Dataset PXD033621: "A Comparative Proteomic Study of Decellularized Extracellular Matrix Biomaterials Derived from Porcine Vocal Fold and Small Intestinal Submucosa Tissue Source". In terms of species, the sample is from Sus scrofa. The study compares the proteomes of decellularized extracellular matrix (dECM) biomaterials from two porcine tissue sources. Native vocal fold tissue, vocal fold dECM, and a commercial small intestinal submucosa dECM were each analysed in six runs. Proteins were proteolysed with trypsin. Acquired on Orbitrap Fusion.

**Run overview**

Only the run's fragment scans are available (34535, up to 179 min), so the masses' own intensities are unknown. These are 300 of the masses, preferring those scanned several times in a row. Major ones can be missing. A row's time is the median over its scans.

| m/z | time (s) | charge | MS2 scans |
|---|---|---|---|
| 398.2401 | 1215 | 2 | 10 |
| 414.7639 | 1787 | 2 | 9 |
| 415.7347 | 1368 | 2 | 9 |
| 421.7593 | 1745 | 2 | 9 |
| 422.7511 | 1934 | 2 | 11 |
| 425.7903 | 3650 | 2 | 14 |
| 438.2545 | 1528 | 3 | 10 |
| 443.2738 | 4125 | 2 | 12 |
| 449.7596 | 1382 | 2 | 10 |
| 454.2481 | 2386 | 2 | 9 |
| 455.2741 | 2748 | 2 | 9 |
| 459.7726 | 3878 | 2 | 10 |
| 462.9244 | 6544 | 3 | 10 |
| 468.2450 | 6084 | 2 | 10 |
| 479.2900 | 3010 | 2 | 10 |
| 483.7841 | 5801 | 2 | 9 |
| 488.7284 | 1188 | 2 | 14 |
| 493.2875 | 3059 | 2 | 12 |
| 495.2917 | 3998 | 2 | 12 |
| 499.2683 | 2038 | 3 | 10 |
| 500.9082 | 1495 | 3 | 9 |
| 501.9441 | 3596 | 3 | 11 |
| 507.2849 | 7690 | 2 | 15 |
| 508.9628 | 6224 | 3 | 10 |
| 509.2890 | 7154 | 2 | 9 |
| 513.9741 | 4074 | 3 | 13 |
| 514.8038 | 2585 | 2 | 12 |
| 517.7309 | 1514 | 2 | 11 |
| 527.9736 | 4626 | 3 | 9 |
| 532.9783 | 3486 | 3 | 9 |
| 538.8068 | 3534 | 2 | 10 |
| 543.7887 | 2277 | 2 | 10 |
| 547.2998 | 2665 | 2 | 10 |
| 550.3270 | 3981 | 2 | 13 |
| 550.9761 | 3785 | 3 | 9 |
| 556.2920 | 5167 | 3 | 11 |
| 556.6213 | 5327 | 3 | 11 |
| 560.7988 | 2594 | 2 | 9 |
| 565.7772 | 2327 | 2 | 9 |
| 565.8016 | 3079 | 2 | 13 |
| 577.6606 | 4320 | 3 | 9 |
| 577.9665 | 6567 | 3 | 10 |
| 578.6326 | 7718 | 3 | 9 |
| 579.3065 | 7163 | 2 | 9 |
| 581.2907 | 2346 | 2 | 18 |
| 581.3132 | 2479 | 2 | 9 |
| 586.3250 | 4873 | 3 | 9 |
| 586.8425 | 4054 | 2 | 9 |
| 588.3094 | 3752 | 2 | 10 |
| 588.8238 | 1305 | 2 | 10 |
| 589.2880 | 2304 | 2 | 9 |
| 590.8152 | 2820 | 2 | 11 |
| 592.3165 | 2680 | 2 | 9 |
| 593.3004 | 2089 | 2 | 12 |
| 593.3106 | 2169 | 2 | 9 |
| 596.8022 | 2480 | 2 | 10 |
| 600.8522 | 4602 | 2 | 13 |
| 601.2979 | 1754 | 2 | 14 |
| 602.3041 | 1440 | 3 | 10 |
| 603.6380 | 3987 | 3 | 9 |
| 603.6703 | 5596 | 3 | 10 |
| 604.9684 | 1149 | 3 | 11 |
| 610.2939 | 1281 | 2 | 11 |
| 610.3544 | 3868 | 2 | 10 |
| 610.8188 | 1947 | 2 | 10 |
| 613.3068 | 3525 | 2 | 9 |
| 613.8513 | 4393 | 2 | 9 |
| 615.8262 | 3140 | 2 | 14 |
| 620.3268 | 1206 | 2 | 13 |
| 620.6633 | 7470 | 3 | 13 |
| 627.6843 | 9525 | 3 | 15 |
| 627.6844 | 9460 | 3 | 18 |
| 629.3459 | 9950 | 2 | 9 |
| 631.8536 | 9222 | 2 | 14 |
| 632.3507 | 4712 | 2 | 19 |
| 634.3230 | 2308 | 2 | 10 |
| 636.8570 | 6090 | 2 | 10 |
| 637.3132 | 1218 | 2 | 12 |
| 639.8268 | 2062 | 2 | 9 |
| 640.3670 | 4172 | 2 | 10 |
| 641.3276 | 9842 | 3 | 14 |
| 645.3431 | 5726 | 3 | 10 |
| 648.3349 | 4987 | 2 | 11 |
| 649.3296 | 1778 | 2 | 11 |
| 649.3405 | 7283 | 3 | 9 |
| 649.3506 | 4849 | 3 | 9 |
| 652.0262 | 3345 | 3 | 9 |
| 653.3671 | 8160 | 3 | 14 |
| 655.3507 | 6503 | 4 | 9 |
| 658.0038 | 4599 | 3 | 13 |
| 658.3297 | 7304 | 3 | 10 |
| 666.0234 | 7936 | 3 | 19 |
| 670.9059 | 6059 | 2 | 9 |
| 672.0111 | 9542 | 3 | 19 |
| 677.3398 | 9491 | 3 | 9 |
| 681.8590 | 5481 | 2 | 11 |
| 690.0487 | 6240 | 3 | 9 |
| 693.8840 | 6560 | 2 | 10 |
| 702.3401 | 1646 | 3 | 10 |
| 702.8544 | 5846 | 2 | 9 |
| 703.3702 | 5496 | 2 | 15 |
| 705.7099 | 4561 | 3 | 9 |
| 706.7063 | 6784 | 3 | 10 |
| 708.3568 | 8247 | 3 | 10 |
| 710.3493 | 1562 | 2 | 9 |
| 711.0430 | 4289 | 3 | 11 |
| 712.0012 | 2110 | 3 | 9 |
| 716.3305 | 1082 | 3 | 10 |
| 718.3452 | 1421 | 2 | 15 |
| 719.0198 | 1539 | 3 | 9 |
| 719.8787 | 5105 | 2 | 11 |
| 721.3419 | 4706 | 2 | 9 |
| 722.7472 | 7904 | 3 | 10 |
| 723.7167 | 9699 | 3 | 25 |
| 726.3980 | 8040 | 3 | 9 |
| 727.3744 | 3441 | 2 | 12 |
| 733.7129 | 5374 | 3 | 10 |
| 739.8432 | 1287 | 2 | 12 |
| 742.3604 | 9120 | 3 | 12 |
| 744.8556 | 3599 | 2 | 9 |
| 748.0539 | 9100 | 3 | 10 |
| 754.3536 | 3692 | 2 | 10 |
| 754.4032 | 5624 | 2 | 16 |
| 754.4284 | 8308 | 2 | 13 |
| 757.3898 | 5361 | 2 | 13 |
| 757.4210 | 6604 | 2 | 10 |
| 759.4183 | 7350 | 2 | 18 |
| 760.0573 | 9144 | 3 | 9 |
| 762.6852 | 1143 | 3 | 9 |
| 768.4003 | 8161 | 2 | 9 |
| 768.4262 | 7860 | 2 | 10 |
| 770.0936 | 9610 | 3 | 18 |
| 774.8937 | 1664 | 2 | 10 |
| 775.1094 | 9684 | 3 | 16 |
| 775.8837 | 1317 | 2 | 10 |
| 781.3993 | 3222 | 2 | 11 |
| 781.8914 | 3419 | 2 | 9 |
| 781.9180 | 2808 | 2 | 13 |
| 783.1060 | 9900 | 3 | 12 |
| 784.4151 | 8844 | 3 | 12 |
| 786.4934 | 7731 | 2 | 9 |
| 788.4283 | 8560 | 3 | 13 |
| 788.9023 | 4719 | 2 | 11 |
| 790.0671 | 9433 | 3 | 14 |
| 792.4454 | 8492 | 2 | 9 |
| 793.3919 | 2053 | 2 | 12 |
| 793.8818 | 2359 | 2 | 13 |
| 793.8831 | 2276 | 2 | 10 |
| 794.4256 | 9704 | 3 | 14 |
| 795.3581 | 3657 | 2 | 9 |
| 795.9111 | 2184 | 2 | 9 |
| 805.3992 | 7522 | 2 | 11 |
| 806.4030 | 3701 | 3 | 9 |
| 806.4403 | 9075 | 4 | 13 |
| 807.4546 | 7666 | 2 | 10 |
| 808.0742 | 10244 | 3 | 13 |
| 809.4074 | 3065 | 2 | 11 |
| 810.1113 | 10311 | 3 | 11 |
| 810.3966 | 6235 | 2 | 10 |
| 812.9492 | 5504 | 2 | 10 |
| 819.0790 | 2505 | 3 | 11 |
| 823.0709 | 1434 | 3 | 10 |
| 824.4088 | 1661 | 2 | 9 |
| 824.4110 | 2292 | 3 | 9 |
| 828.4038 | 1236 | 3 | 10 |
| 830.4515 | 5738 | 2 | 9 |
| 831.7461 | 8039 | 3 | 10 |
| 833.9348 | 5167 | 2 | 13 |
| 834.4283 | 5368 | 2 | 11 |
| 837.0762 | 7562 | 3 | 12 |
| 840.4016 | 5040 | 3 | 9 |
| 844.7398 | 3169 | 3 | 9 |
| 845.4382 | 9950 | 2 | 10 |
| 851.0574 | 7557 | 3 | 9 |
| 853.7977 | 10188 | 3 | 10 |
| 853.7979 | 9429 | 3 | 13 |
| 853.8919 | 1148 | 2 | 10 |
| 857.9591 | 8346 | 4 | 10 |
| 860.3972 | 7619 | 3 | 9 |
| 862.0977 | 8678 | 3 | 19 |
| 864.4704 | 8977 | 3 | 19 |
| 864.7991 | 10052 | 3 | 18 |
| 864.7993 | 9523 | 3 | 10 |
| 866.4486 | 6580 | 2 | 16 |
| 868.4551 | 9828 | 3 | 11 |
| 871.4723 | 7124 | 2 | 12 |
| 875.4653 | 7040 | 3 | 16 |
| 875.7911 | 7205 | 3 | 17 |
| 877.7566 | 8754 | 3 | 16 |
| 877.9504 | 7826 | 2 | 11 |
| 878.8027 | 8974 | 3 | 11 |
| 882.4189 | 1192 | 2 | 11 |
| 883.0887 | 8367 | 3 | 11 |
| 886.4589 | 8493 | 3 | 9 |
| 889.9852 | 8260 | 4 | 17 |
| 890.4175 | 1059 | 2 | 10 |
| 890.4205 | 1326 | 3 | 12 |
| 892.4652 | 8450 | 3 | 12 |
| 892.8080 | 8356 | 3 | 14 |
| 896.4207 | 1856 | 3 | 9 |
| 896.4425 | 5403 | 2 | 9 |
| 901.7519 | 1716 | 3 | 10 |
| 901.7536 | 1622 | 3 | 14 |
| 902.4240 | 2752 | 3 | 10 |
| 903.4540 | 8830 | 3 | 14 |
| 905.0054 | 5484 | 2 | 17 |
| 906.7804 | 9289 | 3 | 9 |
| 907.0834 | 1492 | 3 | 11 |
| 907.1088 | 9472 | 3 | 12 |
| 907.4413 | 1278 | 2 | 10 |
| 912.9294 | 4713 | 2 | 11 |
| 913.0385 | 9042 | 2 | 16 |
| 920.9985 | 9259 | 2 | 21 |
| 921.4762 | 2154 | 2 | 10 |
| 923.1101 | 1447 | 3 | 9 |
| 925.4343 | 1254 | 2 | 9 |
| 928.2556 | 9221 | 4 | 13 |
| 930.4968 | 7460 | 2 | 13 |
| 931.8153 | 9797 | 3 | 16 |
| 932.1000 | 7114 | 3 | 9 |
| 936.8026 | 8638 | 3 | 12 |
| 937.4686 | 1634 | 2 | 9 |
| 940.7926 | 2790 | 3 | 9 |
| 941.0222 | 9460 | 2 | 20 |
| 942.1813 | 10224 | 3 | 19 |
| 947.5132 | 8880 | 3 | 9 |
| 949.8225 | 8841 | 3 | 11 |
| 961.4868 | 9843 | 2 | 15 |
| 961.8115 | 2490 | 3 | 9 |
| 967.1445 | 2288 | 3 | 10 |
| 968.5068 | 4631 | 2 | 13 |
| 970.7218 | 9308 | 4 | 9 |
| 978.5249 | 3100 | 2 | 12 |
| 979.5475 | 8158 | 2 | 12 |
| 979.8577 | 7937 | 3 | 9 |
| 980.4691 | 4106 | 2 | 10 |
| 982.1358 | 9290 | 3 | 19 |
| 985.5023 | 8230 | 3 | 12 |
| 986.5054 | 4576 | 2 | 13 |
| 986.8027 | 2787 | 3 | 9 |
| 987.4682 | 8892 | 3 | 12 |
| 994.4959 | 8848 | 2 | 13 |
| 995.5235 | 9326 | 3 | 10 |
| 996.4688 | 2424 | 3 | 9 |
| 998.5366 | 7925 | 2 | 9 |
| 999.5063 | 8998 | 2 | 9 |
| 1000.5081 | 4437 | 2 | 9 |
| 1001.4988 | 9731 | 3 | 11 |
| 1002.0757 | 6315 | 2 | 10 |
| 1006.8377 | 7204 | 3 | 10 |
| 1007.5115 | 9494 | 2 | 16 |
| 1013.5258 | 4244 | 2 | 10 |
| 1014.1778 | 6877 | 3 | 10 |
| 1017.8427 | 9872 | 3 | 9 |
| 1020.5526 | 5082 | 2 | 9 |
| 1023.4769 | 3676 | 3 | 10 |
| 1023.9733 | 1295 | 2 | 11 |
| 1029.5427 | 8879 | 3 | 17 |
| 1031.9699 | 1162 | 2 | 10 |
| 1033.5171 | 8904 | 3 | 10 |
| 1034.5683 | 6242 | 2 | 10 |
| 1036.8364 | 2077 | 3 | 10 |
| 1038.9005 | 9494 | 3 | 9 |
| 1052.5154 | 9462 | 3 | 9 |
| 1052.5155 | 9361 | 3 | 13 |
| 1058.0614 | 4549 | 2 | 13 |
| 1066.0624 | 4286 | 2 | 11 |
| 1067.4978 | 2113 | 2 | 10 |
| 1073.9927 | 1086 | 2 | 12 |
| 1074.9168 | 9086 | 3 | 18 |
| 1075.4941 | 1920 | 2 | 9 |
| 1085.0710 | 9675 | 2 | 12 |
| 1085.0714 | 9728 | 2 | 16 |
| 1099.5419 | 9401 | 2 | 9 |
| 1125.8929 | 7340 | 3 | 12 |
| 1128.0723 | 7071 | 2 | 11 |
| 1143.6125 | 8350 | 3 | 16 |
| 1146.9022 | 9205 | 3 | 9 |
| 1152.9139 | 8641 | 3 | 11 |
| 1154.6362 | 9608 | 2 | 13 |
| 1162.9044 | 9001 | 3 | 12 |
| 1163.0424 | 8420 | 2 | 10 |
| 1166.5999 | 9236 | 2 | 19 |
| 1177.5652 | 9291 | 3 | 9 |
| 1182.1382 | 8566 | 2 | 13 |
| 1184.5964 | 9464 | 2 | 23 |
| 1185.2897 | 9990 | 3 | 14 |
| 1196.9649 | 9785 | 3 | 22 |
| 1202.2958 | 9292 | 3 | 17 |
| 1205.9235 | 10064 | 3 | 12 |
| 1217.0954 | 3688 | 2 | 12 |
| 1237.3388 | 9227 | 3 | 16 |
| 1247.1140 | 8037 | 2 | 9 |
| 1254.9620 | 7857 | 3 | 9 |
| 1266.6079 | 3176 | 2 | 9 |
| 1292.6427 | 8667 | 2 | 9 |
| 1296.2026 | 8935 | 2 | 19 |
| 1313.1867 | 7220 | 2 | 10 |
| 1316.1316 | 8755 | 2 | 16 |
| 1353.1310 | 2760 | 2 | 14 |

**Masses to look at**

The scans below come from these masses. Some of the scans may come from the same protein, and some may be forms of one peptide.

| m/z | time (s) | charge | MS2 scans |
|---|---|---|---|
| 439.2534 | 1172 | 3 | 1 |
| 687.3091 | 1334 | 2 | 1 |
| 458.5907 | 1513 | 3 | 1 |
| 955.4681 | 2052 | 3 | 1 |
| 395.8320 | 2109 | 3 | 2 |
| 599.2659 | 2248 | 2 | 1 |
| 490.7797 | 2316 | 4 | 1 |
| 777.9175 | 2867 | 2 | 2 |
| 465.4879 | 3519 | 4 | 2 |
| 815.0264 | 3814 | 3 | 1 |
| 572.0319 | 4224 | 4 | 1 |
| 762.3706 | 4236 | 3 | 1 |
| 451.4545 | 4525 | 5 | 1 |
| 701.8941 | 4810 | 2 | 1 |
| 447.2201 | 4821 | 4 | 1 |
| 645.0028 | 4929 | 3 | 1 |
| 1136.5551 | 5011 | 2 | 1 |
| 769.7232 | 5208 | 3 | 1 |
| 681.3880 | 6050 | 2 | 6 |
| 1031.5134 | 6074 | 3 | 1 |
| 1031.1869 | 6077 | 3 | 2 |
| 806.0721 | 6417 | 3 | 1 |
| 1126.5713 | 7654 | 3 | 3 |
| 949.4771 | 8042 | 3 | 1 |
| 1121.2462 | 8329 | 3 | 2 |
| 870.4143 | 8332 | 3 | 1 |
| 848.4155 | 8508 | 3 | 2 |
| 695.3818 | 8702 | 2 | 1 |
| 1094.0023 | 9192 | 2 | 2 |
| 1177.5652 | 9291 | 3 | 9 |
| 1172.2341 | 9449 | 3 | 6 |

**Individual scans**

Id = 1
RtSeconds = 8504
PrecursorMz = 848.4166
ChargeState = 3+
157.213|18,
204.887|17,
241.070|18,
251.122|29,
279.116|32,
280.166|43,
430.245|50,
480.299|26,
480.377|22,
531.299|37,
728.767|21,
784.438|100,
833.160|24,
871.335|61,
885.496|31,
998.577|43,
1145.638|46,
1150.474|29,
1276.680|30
First choice: MFYDDAGAPISVMFLTPGVTPWK
Confidence: 90%
From: Acid sphingomyelinase-like phosphodiesterase (A0A480YIE4)
Matched peaks: 430.245: y3, 531.299: y4, 784.438: y7, 885.496: y8, 998.577: y9, 1145.638: y10, 1276.680: y11, 279.116: b2, 871.335: b8, 1150.474: b11-H2O, 251.122: a2

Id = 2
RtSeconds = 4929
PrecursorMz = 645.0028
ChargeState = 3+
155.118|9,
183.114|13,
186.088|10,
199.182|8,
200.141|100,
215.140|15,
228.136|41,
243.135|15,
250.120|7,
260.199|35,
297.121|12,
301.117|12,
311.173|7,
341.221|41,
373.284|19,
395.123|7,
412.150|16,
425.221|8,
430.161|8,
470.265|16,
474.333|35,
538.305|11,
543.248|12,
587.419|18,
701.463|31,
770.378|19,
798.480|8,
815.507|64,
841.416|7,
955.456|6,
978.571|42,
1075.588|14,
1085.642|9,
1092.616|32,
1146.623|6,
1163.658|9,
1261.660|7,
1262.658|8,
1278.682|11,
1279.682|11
First choice: NLLEGQDANYNNLTIIK
Confidence: 99%
From: Keratin, type I cytoskeletal 19 (A0A480NN13) (or a close relative)
Matched peaks: 260.199: y2, 373.284: y3, 474.333: y4, 587.419: y5, 701.463: y6, 815.507: y7, 978.571: y8, 1092.616: y9, 1163.658: y10, 1278.682: y11, 228.136: b2, 341.221: b3, 470.265: b4, 770.378: b7, 841.416: b8, 955.456: b9, 798.480: y7-NH3, 1075.588: y9-NH3, 1146.623: y10-NH3, 1261.660: y11-NH3, 200.141: a2, 186.088: internal-GQ, 215.140: internal-LT, 243.135: internal-LE, 301.117: internal-GQD, 430.161: internal-EGQD, 1262.658: y11-NH3 isotope, 1279.682: y11 isotope

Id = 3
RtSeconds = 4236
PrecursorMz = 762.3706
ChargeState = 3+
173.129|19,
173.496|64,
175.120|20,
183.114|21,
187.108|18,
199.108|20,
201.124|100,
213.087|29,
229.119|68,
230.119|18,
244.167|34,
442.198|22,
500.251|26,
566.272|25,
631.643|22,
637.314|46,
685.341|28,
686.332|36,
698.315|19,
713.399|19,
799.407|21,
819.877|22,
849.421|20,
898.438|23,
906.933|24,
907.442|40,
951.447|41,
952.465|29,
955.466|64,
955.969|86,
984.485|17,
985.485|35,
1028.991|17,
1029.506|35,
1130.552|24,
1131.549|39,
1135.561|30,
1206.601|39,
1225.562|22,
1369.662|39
First choice: EVFPDTQVYAALGNHDFHPK
Confidence: 90%
From: Acid sphingomyelinase-like phosphodiesterase (A0A480YIE4)
Matched peaks: 244.167: y2, 951.447: y8, 1135.561: y10, 1206.601: y11, 1369.662: y12, 685.341: y12++, 849.421: y15++, 906.933: y16++, 955.466: y17++, 637.314: y17+++, 1028.991: y18++, 686.332: y18+++, 229.119: b2, 898.438: b8-H2O, 201.124: a2, 907.442: y16++ isotope, 955.969: y17++ isotope

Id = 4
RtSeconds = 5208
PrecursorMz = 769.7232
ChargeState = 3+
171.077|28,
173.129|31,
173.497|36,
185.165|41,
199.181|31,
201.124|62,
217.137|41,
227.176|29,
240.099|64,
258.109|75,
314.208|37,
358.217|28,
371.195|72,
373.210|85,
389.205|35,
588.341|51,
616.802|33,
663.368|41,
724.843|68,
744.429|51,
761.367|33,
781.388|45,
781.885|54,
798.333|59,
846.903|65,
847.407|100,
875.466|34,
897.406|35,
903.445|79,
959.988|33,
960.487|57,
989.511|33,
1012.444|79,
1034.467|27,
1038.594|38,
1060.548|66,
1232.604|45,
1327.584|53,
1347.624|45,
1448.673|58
First choice: STSIIIMLTDGDANMGVSKPEK
Confidence: 99%
From: Inter-alpha-trypsin inhibitor heavy chain H3 (ITIH3, A0A8D1VC03)
Matched peaks: 373.210: y3, 588.341: y5, 744.429: y7, 875.466: y8, 989.511: y9, 1060.548: y10, 1232.604: y12, 616.802: y12++, 1347.624: y13, 1448.673: y14, 724.843: y14++, 781.388: y15++, 846.903: y16++, 903.445: y17++, 959.988: y18++, 389.205: b4, 171.077: b2-H2O, 258.109: b3-H2O, 371.195: b4-H2O, 173.129: internal-SI-CO, 199.181: internal-II-CO, 201.124: internal-SI, 227.176: internal-II, 314.208: internal-SII, 358.217: internal-IIM, 781.885: y15++ isotope, 847.407: y16++ isotope, 960.487: y18++ isotope

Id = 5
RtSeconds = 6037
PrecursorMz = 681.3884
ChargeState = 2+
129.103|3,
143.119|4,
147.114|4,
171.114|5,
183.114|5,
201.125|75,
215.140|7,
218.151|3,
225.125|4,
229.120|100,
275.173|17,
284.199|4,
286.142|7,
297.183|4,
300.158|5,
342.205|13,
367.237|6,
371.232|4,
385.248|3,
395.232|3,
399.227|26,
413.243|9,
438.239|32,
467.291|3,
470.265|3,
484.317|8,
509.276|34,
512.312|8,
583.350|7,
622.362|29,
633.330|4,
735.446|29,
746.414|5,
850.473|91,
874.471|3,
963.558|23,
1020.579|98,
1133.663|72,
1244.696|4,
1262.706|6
First choice: VELGIDLLAYGAK
Confidence: 99%
From: Myozenin-1 (MYOZ1, Q4PS85)
Matched peaks: 147.114: y1, 218.151: y2, 275.173: y3, 438.239: y4, 509.276: y5, 622.362: y6, 735.446: y7, 850.473: y8, 963.558: y9, 1020.579: y10, 1133.663: y11, 1262.706: y12, 229.120: b2, 342.205: b3, 399.227: b4, 512.312: b5, 129.103: y1-H2O, 1244.696: y12-H2O, 201.125: a2, 371.232: a4, 484.317: a5, 143.119: internal-LG-CO, 171.114: internal-LG, 284.199: internal-LGI, 286.142: internal-GID, 300.158: internal-ELG, 413.243: internal-ELGI

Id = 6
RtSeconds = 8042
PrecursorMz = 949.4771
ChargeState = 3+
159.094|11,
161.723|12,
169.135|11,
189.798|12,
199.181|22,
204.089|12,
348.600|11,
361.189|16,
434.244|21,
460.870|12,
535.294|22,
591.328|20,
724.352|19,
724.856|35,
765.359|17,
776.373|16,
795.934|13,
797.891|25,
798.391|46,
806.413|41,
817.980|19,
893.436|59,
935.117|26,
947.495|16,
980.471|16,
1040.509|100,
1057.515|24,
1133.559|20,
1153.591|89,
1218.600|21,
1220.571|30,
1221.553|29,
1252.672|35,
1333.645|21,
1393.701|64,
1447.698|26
First choice: ILDDIKEDDYLNFVLFSGDVTTWK
Confidence: 90%
From: Inter-alpha-trypsin inhibitor heavy chain H3 (ITIH3, A0A8D1VC03)
Matched peaks: 434.244: y3, 535.294: y4, 806.413: y7, 893.436: y8, 1040.509: y9, 1153.591: y10, 1252.672: y11, 1057.515: b9, 1220.571: b10, 1333.645: b11, 1447.698: b12, 724.352: b12++, 797.891: b13++, 199.181: a2, 361.189: internal-NFV, 159.094: imm. W, 798.391: b13++ isotope

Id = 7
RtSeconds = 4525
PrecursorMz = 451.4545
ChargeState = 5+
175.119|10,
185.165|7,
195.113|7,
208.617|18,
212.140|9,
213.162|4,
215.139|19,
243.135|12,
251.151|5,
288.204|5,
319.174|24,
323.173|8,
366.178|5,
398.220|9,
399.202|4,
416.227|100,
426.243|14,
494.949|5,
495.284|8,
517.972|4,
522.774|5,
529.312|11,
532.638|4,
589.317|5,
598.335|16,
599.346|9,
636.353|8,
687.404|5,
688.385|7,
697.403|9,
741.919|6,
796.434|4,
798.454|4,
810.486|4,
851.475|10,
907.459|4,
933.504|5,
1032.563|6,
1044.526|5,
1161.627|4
First choice: IEGLDIHFIHVKPPQLPSGR
Confidence: 90%
From: Epoxide hydrolase 1 (EPHX1, P79381)
Matched peaks: 175.119: y1, 319.174: y3, 416.227: y4, 208.617: y4++, 529.312: y5, 851.475: y8, 426.243: y8++, 243.135: b2, 398.220: y4-H2O, 399.202: y4-NH3, 599.346: y11-H2O++, 798.454: y14-NH3++, 741.919: b13-NH3++, 215.139: a2, 195.113: internal-PP, 251.151: internal-IH, 323.173: internal-PPQ, 366.178: internal-DIH

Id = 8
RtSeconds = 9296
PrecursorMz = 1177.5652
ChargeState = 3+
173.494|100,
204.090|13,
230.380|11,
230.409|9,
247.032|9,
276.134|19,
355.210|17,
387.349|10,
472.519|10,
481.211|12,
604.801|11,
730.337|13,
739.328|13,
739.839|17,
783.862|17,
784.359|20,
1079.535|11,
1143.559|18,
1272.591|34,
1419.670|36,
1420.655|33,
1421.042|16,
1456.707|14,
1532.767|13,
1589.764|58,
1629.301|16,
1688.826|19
First choice: FQSSAVM(ox)ALQEASEAYLVGLFEDTNLC(cm)AIHAK
Confidence: 90%
From: a variant or close relative of Histone H3.3 (H3-3A, Q71LE2)
Matched peaks: 355.210: y3, 1143.559: y10, 1272.591: y11, 1419.670: y12, 1532.767: y13, 1589.764: y14, 1688.826: y15, 276.134: b2, 1079.535: b10

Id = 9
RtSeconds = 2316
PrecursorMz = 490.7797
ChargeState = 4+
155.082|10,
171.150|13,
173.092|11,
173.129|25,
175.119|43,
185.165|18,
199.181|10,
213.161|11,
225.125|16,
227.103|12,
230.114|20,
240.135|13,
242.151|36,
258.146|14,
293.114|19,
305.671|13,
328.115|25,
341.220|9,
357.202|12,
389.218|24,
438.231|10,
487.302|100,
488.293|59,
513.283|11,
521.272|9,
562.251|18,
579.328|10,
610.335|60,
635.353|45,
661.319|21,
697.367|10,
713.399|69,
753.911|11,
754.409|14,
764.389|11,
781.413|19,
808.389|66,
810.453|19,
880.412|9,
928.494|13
First choice: LQVLLGAHSLSQPEPSKR
Confidence: 90%
From: Complement factor D (CFD, P51779)
Matched peaks: 175.119: y1, 487.302: y4, 713.399: y6, 357.202: y6++, 928.494: y8, 697.367: y13++, 753.911: y14++, 810.453: y15++, 242.151: b2, 341.220: b3, 225.125: b2-NH3, 754.409: y14++ isotope

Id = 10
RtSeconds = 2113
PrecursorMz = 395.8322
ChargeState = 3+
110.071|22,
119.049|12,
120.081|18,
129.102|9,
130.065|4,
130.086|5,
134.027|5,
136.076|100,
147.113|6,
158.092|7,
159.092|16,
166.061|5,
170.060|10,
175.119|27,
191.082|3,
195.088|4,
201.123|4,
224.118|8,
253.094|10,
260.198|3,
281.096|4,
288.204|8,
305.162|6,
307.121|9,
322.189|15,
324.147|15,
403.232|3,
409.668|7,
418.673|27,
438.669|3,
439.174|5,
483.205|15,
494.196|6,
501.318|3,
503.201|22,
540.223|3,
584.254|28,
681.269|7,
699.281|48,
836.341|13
First choice: YWHDTC(cm)FR
Confidence: 99%
From: Four and a half LIM domains protein 1 (F6PXR6)
Matched peaks: 175.119: y1, 322.189: y2, 483.205: y3, 584.254: y4, 699.281: y5, 836.341: y6, 418.673: y6++, 158.092: y1-NH3, 305.162: y2-NH3, 681.269: y5-H2O, 409.668: y6-H2O++, 503.201: y7-NH3++, 253.094: internal-HD, 324.147: internal-WH, 439.174: internal-WHD, 540.223: internal-WHDT, 110.071: imm. H, 120.081: imm. F, 136.076: imm. Y, 159.092: imm. W

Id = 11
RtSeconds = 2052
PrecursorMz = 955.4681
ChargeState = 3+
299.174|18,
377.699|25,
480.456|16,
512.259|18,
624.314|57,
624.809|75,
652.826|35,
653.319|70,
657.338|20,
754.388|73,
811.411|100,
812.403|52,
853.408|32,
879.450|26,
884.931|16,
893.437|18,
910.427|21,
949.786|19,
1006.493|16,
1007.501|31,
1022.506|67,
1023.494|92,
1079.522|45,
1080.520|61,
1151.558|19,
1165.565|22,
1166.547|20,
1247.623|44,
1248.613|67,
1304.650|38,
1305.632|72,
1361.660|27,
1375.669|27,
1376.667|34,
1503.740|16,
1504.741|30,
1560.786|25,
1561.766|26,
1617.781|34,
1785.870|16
First choice: not identified

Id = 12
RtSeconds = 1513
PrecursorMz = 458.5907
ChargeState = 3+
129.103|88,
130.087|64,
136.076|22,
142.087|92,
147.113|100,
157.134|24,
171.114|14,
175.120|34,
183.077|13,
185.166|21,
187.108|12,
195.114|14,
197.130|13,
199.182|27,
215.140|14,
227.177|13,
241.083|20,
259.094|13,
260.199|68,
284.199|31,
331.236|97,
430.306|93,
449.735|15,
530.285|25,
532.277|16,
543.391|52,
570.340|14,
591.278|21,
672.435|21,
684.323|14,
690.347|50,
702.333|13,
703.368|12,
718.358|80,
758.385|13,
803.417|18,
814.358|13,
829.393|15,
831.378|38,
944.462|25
First choice: K(cm)KEEEELVALK
Confidence: 65%
Not ruled out: KK(cm)EEEELVALK - 10%
From: Troponin T, fast skeletal muscle (TNNT3, Q75NG9) (or a close relative), if the peptide is right
Matched peaks (first sequence): 147.113: y1, 260.199: y2, 331.236: y3, 430.306: y4, 543.391: y5, 672.435: y6, 530.285: y9++, 702.333: b5, 831.378: b6, 944.462: b7, 129.103: y1-H2O, 130.087: y1-NH3, 684.323: b5-H2O, 814.358: b6-NH3, 171.114: internal-VA, 241.083: internal-EE-H2O, 259.094: internal-EE, 284.199: internal-LVA

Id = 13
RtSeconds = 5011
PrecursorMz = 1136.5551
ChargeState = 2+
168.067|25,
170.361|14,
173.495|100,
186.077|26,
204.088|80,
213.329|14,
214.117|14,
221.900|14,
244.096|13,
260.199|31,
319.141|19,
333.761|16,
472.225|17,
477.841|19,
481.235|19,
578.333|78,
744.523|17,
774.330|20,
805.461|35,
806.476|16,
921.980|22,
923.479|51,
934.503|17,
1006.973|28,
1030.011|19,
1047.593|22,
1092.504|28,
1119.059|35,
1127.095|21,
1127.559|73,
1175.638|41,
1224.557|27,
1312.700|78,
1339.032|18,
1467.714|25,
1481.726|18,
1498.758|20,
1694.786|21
First choice: VNESTQN(deam)WHQLENIGNFIK
Confidence: 80%
Not ruled out: VNESTQ(deam)NWHQLENIGNFIK - 15%
From: Calponin-1 (CNN1, Q08092)
Matched peaks (first sequence): 260.199: y2, 578.333: y5, 805.461: y7, 934.503: y8, 1047.593: y9, 1175.638: y10, 1312.700: y11, 1498.758: y12, 921.980: y15++, 1030.011: y17++, 214.117: b2, 774.330: b7, 1694.786: b14, 1006.973: b17++, 1127.559: p-H2O++, 244.096: internal-NE, 319.141: internal-GNF

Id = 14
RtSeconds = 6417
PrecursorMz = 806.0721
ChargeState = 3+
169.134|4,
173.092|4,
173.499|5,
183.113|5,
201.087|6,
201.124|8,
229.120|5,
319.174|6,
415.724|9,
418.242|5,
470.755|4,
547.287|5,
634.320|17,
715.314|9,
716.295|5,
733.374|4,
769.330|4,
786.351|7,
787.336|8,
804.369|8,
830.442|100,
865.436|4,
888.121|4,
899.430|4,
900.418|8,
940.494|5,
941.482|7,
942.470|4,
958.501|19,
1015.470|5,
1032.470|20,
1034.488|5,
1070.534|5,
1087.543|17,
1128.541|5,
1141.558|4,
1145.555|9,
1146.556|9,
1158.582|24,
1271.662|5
First choice: EVNENFAIDLIAEQPVSEVGSR
Confidence: 99%
From: NADH dehydrogenase [ubiquinone] iron-sulfur protein 6, mitochondrial (NDUFS6, A0A4X1THU2)
Matched peaks: 319.174: y3, 418.242: y4, 547.287: y5, 634.320: y6, 830.442: y8, 415.724: y8++, 958.501: y9, 1087.543: y10, 1158.582: y11, 1271.662: y12, 229.120: b2, 1032.470: b9, 1145.555: b10, 940.494: y9-H2O, 941.482: y9-NH3, 1141.558: y11-NH3, 715.314: b6-H2O, 716.295: b6-NH3, 786.351: b7-H2O, 787.336: b7-NH3, 899.430: b8-H2O, 900.418: b8-NH3, 201.124: a2, 173.092: internal-AE-CO, 201.087: internal-AE, 1146.556: b10 isotope

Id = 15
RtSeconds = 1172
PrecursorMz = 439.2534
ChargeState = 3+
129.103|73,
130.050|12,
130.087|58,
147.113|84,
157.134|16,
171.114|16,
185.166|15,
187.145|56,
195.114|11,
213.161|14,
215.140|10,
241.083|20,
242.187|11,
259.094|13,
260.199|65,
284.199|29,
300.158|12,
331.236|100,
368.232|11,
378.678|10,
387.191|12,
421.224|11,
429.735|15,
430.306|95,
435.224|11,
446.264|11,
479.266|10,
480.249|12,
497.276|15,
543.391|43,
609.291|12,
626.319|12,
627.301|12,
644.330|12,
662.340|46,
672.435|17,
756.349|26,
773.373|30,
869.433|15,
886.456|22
First choice: KKEEEELVALK
Confidence: 99%
From: Troponin T, fast skeletal muscle (TNNT3, Q75NG9) (or a close relative)
Matched peaks: 147.113: y1, 260.199: y2, 331.236: y3, 430.306: y4, 543.391: y5, 672.435: y6, 129.103: b2++, 644.330: b5, 773.373: b6, 387.191: b6++, 886.456: b7, 130.087: y1-NH3, 242.187: y2-H2O, 368.232: b3-H2O, 497.276: b4-H2O, 626.319: b5-H2O, 627.301: b5-NH3, 756.349: b6-NH3, 378.678: b6-NH3++, 869.433: b7-NH3, 435.224: b7-NH3++, 171.114: internal-VA, 185.166: internal-LV-CO, 213.161: internal-LV, 241.083: internal-EE-H2O, 259.094: internal-EE, 284.199: internal-LVA

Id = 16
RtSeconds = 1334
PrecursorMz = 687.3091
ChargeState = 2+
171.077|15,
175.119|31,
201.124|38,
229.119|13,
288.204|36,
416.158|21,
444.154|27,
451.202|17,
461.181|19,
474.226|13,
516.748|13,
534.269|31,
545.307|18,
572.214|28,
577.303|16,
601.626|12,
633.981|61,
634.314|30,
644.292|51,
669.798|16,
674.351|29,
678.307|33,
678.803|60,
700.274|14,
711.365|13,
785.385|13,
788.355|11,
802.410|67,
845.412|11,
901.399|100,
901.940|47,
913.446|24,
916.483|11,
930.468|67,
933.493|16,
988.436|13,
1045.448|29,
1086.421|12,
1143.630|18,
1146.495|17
First choice: (fo)-YDHQQEQELR
Confidence: 85%
From: Calponin-1 (CNN1, Q08092)
Matched peaks: 175.119: y1, 288.204: y2, 545.307: y4, 674.351: y5, 802.410: y6, 930.468: y7, 534.269: y8++, 444.154: b3, 572.214: b4, 700.274: b5, 1086.421: b8, 785.385: y6-NH3, 913.446: y7-NH3, 416.158: a3, 678.307: p-H2O++, 678.803: p-NH3++

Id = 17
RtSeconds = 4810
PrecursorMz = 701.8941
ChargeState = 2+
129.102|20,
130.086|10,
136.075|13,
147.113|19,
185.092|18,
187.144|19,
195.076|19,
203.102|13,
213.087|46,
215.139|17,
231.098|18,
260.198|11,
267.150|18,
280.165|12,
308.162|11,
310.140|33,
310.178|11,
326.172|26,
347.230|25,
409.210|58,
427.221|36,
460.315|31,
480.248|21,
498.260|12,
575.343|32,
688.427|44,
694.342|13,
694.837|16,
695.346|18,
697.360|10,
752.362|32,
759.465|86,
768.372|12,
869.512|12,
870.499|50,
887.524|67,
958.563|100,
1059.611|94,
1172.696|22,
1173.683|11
First choice: ETLTAQALDLSLK
Confidence: 99%
From: Inter-alpha-trypsin inhibitor heavy chain H3 (ITIH3, A0A8D1VC03)
Matched peaks: 147.113: y1, 260.198: y2, 347.230: y3, 460.315: y4, 575.343: y5, 688.427: y6, 759.465: y7, 887.524: y8, 958.563: y9, 1059.611: y10, 1172.696: y11, 231.098: b2, 129.102: y1-H2O, 130.086: y1-NH3, 869.512: y8-H2O, 870.499: y8-NH3, 213.087: b2-H2O, 326.172: b3-H2O, 427.221: b4-H2O, 498.260: b5-H2O, 697.360: b7-H2O, 203.102: a2, 187.144: internal-TL-CO, 215.139: internal-TL

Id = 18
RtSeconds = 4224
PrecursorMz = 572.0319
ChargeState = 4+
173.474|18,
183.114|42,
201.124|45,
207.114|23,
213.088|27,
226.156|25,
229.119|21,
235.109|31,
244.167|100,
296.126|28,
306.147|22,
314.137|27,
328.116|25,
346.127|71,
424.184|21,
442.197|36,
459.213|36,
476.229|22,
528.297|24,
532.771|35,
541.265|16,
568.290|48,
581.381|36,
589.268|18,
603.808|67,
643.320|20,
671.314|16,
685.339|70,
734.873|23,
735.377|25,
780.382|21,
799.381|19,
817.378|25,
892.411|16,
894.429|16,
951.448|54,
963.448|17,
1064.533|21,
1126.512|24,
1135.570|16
Same neutral mass as scan 3, at another charge and at about the same time. The peaks in common include that scan's b2, y2, y8, y10 and y12++.
First choice: EVFPDTQVYAALGNHDFHPK
Confidence: 99%
From: Acid sphingomyelinase-like phosphodiesterase (A0A480YIE4)
Matched peaks: 244.167: y2, 528.297: y4, 643.320: y5, 780.382: y6, 894.429: y7, 951.448: y8, 476.229: y8++, 1064.533: y9, 532.771: y9++, 1135.570: y10, 568.290: y10++, 603.808: y11++, 685.339: y12++, 734.873: y13++, 229.119: b2, 817.378: b7, 226.156: y2-H2O, 201.124: a2, 207.114: internal-YA-CO, 213.088: internal-PD, 235.109: internal-YA, 296.126: internal-PDT-H2O, 306.147: internal-YAA, 314.137: internal-PDT, 442.197: internal-PDTQ, 541.265: internal-PDTQV, 735.377: y13++ isotope

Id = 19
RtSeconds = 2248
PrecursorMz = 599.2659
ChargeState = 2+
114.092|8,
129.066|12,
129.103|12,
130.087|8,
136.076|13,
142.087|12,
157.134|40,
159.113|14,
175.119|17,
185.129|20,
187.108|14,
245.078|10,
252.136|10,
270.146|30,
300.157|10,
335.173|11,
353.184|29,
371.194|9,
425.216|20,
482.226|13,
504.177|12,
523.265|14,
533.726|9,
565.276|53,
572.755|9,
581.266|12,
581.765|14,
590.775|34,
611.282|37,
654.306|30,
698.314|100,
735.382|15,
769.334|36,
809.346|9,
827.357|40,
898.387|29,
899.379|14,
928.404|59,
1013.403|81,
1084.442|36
First choice: LADEDMNSFR
Confidence: 99%
From: Inter-alpha-trypsin inhibitor heavy chain H3 (ITIH3, A0A8D1VC03)
Matched peaks: 175.119: y1, 523.265: y4, 654.306: y5, 769.334: y6, 1013.403: y8, 1084.442: y9, 185.129: b2, 300.157: b3, 157.134: a2

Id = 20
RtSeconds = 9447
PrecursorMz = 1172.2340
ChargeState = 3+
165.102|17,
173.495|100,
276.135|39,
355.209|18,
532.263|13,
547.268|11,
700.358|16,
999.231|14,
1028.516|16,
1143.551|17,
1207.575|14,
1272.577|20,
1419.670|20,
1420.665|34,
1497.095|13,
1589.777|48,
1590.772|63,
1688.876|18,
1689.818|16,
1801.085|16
Compared with scan 8, this peptide measures about 15.99 Da lighter. Shared peaks include that scan's b2, y3, y10, y11, y12 and y14.
First choice: FQSSAVMALQEASEAYLVGLFEDTNLC(cm)AIHAK
Confidence: 90%
From: a variant or close relative of Histone H3.3 (H3-3A, Q71LE2)
Matched peaks: 355.209: y3, 700.358: y6, 1028.516: y9, 1143.551: y10, 1272.577: y11, 1419.670: y12, 1589.777: y14, 276.135: b2, 1590.772: y14 isotope

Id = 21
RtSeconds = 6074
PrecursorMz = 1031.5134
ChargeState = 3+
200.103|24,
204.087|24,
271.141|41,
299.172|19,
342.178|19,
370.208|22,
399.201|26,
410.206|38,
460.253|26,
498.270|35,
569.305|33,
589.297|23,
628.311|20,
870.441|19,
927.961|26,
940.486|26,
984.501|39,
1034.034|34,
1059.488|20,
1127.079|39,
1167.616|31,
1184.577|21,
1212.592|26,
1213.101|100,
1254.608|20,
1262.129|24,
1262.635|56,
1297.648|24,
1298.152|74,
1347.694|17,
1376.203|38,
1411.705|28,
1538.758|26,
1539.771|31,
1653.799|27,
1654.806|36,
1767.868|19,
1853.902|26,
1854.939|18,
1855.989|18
First choice: AAQAGVAVGDWVLSIDGEN(deam)AGGLTHIEAQNK
Confidence: 45%
From: PDZ and LIM domain protein 7 (PDLIM7, A0A4X1SDF2), if the peptide is right
Matched peaks: 460.253: y4, 589.297: y5, 940.486: y8, 1167.616: y11, 1539.771: y15, 1654.806: y16, 1767.868: y17, 927.961: y18++, 984.501: y19++, 1034.034: y20++, 1127.079: y21++, 1184.577: y22++, 1213.101: y23++, 1262.635: y24++, 1298.152: y25++, 1347.694: y26++, 1376.203: y27++, 1411.705: y28++, 271.141: b3, 342.178: b4, 399.201: b5, 498.270: b6, 569.305: b7, 200.103: internal-AQ, 299.172: internal-AGVA

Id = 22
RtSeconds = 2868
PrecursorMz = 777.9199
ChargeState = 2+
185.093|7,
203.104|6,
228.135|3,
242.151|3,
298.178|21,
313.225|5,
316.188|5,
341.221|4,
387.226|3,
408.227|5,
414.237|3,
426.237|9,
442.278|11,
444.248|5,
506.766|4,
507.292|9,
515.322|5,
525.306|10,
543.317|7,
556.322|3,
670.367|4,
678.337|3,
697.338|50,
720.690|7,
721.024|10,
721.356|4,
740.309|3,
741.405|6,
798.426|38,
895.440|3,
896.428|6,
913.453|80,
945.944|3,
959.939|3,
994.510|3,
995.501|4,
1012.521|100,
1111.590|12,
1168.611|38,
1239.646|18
First choice: TTLAGVVN(deam)GANNPGIR
Confidence: 99%
From: Acid sphingomyelinase-like phosphodiesterase (A0A480YIE4)
Matched peaks: 442.278: y4, 556.322: y5, 670.367: y6, 741.405: y7, 798.426: y8, 913.453: y9, 1012.521: y10, 506.766: y10++, 1111.590: y11, 1168.611: y12, 1239.646: y13, 203.104: b2, 316.188: b3, 387.226: b4, 444.248: b5, 543.317: b6, 896.428: y9-NH3, 995.501: y10-NH3, 185.093: b2-H2O, 298.178: b3-H2O, 426.237: b5-H2O, 525.306: b6-H2O, 515.322: a6, 228.135: internal-AGV, 242.151: internal-LAG, 341.221: internal-LAGV

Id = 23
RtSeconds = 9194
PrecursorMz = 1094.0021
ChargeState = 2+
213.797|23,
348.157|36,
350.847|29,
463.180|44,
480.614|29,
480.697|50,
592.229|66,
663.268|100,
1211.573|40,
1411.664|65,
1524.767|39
First choice: not identified

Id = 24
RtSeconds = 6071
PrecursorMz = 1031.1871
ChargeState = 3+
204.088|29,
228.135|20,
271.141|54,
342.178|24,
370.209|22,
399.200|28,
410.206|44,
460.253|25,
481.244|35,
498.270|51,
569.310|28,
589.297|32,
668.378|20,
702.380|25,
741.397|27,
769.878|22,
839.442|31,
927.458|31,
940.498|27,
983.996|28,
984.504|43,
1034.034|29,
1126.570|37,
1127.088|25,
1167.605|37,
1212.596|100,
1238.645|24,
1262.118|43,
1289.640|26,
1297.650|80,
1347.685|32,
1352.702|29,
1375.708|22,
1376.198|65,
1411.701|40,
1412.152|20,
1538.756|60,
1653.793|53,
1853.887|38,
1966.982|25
First choice: AAQAGVAVGDWVLSIDGENAGGLTHIEAQNK
Confidence: 99%
From: PDZ and LIM domain protein 7 (PDLIM7, A0A4X1SDF2)
Matched peaks: 460.253: y4, 589.297: y5, 702.380: y6, 839.442: y7, 940.498: y8, 1167.605: y11, 1352.702: y13, 1538.756: y15, 769.878: y15++, 1653.793: y16, 927.458: y18++, 1966.982: y19, 983.996: y19++, 1126.570: y21++, 1212.596: y23++, 1262.118: y24++, 1297.650: y25++, 1375.708: y27++, 271.141: b3, 342.178: b4, 399.200: b5, 498.270: b6, 569.310: b7, 668.378: b8, 1238.645: b13, 1853.887: b19, 481.244: b6-NH3, 228.135: internal-AGV, 984.504: y19++ isotope

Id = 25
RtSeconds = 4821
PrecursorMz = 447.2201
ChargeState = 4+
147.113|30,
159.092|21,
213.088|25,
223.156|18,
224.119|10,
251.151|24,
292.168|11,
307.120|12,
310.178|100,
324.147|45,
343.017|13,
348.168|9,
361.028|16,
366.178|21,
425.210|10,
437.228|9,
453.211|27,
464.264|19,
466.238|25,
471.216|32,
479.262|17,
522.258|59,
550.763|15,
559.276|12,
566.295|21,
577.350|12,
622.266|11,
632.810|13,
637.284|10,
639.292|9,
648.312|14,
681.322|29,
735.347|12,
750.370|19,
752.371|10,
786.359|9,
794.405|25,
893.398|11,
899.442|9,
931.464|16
First choice: FWHISDLHLDPDYK
Confidence: 99%
From: Acid sphingomyelinase-like phosphodiesterase (A0A480YIE4)
Matched peaks: 147.113: y1, 310.178: y2, 522.258: y4, 637.284: y5, 750.370: y6, 471.216: b3, 786.359: b6, 899.442: b7, 632.810: b10++, 292.168: y2-H2O, 566.295: b4-H2O, 213.088: internal-DP, 223.156: internal-HI-CO, 251.151: internal-HI, 324.147: internal-WH, 366.178: internal-DLH, 437.228: internal-WHI, 453.211: internal-HISD, 479.262: internal-DLHL, 159.092: imm. W

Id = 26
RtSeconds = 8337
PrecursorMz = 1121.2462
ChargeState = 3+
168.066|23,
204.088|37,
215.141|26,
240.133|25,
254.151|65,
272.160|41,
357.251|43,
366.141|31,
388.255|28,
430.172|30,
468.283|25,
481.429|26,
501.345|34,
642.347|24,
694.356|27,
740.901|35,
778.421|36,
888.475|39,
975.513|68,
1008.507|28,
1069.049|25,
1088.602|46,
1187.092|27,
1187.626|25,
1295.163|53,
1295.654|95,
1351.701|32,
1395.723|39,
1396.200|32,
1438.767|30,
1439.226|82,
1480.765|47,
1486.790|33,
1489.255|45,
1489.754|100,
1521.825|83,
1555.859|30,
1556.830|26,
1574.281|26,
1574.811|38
First choice: LTGLTSSISEMILGHLFSQEELSGNSELIQK
Confidence: 90%
From: Protein NDRG2 (NDRG2, A0A4X1UXH8)
Matched peaks: 388.255: y3, 501.345: y4, 888.475: y8, 975.513: y9, 1088.602: y10, 1187.092: y21++, 1295.163: y23++, 1351.701: y24++, 1489.255: y27++, 1574.281: y29++, 215.141: b2, 272.160: b3, 1008.507: b19++, 254.151: b3-H2O, 468.283: b5-H2O, 642.347: b7-H2O, 1295.654: y23++ isotope, 1489.754: y27++ isotope

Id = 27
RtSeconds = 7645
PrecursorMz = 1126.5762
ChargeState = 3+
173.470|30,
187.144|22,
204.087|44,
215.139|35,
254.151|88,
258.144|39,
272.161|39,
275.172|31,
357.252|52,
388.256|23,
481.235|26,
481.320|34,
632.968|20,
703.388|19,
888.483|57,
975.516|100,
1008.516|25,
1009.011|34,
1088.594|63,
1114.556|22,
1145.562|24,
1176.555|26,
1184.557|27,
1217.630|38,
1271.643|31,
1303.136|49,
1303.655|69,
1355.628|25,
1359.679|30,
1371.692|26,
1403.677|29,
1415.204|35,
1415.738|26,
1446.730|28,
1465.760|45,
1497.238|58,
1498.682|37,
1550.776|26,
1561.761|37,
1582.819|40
Relative to scan 26, the neutral mass is about 15.99 Da heavier. The peaks in common include scan 26's b2, b3, y3, y8, y9 and y10. Shifted by that mass, divided by the ion's charge: that scan's y23++ to 1303.136, y24++ to 1359.679, y27++ to 1497.238.
First choice: LTGLTSSISEM(ox)ILGHLFSQEELSGNSELIQK
Confidence: 90%
From: Protein NDRG2 (NDRG2, A0A4X1UXH8)
Matched peaks: 275.172: y2, 388.256: y3, 888.483: y8, 975.516: y9, 1088.594: y10, 1217.630: y11, 1561.761: y14, 1008.516: y18++, 1303.136: y23++, 1359.679: y24++, 1446.730: y26++, 1497.238: y27++, 215.139: b2, 272.161: b3, 1145.562: b21++, 258.144: y2-NH3, 254.151: b3-H2O, 187.144: a2, 1009.011: y18++ isotope

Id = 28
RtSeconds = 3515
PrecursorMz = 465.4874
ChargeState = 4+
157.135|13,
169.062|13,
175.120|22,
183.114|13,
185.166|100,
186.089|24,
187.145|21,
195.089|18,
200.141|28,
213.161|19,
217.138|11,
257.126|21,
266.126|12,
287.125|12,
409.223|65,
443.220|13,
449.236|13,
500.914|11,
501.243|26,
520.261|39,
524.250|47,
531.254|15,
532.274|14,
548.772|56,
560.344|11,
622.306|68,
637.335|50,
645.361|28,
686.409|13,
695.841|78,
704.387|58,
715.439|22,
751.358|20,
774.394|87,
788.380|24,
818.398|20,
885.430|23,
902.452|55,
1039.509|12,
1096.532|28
First choice: VIAGQFFGHQHLDSFR
Confidence: 99%
From: Acid sphingomyelinase-like phosphodiesterase (A0A480YIE4)
Matched peaks: 175.120: y1, 409.223: y3, 524.250: y4, 637.335: y5, 774.394: y6, 902.452: y7, 1039.509: y8, 520.261: y8++, 1096.532: y9, 548.772: y9++, 622.306: y10++, 695.841: y11++, 788.380: y13++, 213.161: b2, 885.430: y7-NH3, 443.220: y7-NH3++, 751.358: y12-NH3++, 185.166: a2, 186.089: internal-GQ, 195.089: internal-GH, 257.126: internal-AGQ, 266.126: internal-HQ

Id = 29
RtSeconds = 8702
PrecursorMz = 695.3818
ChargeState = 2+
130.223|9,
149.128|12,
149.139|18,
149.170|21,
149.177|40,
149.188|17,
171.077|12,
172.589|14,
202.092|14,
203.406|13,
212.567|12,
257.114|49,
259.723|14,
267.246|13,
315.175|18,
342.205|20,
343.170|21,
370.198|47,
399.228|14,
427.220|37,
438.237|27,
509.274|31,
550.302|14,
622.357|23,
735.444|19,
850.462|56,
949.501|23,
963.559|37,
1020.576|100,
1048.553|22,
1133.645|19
Relative to scan 5, the neutral mass is about 27.99 Da heavier. The peaks in common include scan 5's y4, y5, y6, y7, y8, y9, y10 and y11. Moved by the same mass: scan 5's b2 to 257.114, b3 to 370.198, b4 to 427.220.
First choice: (fo)-VELGIDLLAYGAK
Confidence: 90%
From: Myozenin-1 (MYOZ1, Q4PS85)
Matched peaks: 438.237: y4, 509.274: y5, 622.357: y6, 735.444: y7, 850.462: y8, 963.559: y9, 1020.576: y10, 1133.645: y11, 257.114: b2, 370.198: b3, 427.220: b4, 342.205: a3, 399.228: a4

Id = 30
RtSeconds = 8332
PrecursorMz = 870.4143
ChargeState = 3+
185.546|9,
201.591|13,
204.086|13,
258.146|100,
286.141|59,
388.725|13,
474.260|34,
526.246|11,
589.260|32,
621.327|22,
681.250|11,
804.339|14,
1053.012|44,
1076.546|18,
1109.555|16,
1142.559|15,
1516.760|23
First choice: no confident match

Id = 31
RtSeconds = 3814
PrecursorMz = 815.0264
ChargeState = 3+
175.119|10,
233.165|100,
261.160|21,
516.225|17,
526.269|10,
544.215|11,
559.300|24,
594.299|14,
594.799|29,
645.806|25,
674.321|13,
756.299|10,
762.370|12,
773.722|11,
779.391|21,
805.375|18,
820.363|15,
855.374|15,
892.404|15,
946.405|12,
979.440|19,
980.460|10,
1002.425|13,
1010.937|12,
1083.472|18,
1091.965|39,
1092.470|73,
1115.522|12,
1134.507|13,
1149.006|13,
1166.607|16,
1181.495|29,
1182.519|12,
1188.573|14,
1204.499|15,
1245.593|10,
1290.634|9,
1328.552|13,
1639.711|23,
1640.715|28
First choice: FIYENHPDVFSDSSMDHFQK
Confidence: 99%
From: Myozenin-1 (MYOZ1, Q4PS85)
Matched peaks: 559.300: y4, 674.321: y5, 805.375: y6, 892.404: y7, 979.440: y8, 1181.495: y10, 1328.552: y11, 1639.711: y14, 820.363: y14++, 1091.965: y18++, 261.160: b2, 1115.522: b9, 1149.006: b19++, 1002.425: b17-H2O++, 233.165: a2, 544.215: internal-YENH, 1092.470: y18++ isotope, 1640.715: y14 isotope

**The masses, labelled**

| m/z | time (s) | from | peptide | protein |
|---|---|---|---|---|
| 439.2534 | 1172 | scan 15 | KKEEEELVALK | TNNT3 (or a close relative) |
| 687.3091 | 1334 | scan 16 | (fo)-YDHQQEQELR | CNN1 |
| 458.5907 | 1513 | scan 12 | K(cm)KEEEELVALK (uncertain) | TNNT3 (or a close relative), if the peptide is right |
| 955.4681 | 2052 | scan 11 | unknown | - |
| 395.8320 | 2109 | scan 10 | YWHDTC(cm)FR | Four and a half LIM domains protein 1 (F6PXR6) |
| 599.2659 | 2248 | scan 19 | LADEDMNSFR | ITIH3 |
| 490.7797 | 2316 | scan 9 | LQVLLGAHSLSQPEPSKR | CFD |
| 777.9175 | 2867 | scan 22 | TTLAGVVN(deam)GANNPGIR | Acid sphingomyelinase-like phosphodiesterase (A0A480YIE4) |
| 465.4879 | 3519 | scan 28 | VIAGQFFGHQHLDSFR | Acid sphingomyelinase-like phosphodiesterase (A0A480YIE4) |
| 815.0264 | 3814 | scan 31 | FIYENHPDVFSDSSMDHFQK | MYOZ1 |
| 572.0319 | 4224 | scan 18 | EVFPDTQVYAALGNHDFHPK | Acid sphingomyelinase-like phosphodiesterase (A0A480YIE4) |
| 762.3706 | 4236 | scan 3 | EVFPDTQVYAALGNHDFHPK | Acid sphingomyelinase-like phosphodiesterase (A0A480YIE4) |
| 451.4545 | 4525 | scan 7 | IEGLDIHFIHVKPPQLPSGR | EPHX1 |
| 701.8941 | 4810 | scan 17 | ETLTAQALDLSLK | ITIH3 |
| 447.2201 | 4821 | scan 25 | FWHISDLHLDPDYK | Acid sphingomyelinase-like phosphodiesterase (A0A480YIE4) |
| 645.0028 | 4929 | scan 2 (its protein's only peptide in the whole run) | NLLEGQDANYNNLTIIK | Keratin, type I cytoskeletal 19 (A0A480NN13) (or a close relative) (rests on one peptide) |
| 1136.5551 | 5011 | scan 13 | VNESTQN(deam)WHQLENIGNFIK (site uncertain) | CNN1 |
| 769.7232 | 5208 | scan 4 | STSIIIMLTDGDANMGVSKPEK | ITIH3 |
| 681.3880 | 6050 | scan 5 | VELGIDLLAYGAK | MYOZ1 |
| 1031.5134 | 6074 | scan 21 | AAQAGVAVGDWVLSIDGEN(deam)AGGLTHIEAQNK (only a guess) | PDLIM7, if the peptide is right |
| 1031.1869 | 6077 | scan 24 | AAQAGVAVGDWVLSIDGENAGGLTHIEAQNK | PDLIM7 |
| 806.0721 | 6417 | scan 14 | EVNENFAIDLIAEQPVSEVGSR | NDUFS6 |
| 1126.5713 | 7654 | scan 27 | LTGLTSSISEM(ox)ILGHLFSQEELSGNSELIQK | NDRG2 |
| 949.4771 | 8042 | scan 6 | ILDDIKEDDYLNFVLFSGDVTTWK | ITIH3 |
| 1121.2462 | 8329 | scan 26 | LTGLTSSISEMILGHLFSQEELSGNSELIQK | NDRG2 |
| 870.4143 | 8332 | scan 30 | unknown | - |
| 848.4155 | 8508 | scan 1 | MFYDDAGAPISVMFLTPGVTPWK | Acid sphingomyelinase-like phosphodiesterase (A0A480YIE4) |
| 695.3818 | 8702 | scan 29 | (fo)-VELGIDLLAYGAK | MYOZ1 |
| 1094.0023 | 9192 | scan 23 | unknown | - |
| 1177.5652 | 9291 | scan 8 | FQSSAVM(ox)ALQEASEAYLVGLFEDTNLC(cm)AIHAK | a variant or close relative of H3-3A |
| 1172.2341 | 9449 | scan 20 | FQSSAVMALQEASEAYLVGLFEDTNLC(cm)AIHAK | a variant or close relative of H3-3A |

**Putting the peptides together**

- Scans 1, 3, 18, 22, 25 and 28: 5 peptides of Acid sphingomyelinase-like phosphodiesterase (A0A480YIE4). These scans cover residues 39-52, 137-156 and 285-339 of its 473 residues.
- Scans 4, 6, 17 and 19: 4 peptides of Inter-alpha-trypsin inhibitor heavy chain H3 (ITIH3, A0A8D1VC03). These scans cover residues 310-333, 386-407, 507-516 and 579-591 of its 908 residues.
- Scans 5, 29 and 31: 2 peptides of Myozenin-1 (MYOZ1, Q4PS85). These scans cover residues 70-89 and 199-211 of its 298 residues.
- Scans 13 and 16: 2 peptides of Calponin-1 (CNN1, Q08092). These scans cover residues 26-35 and 75-93 of its 297 residues.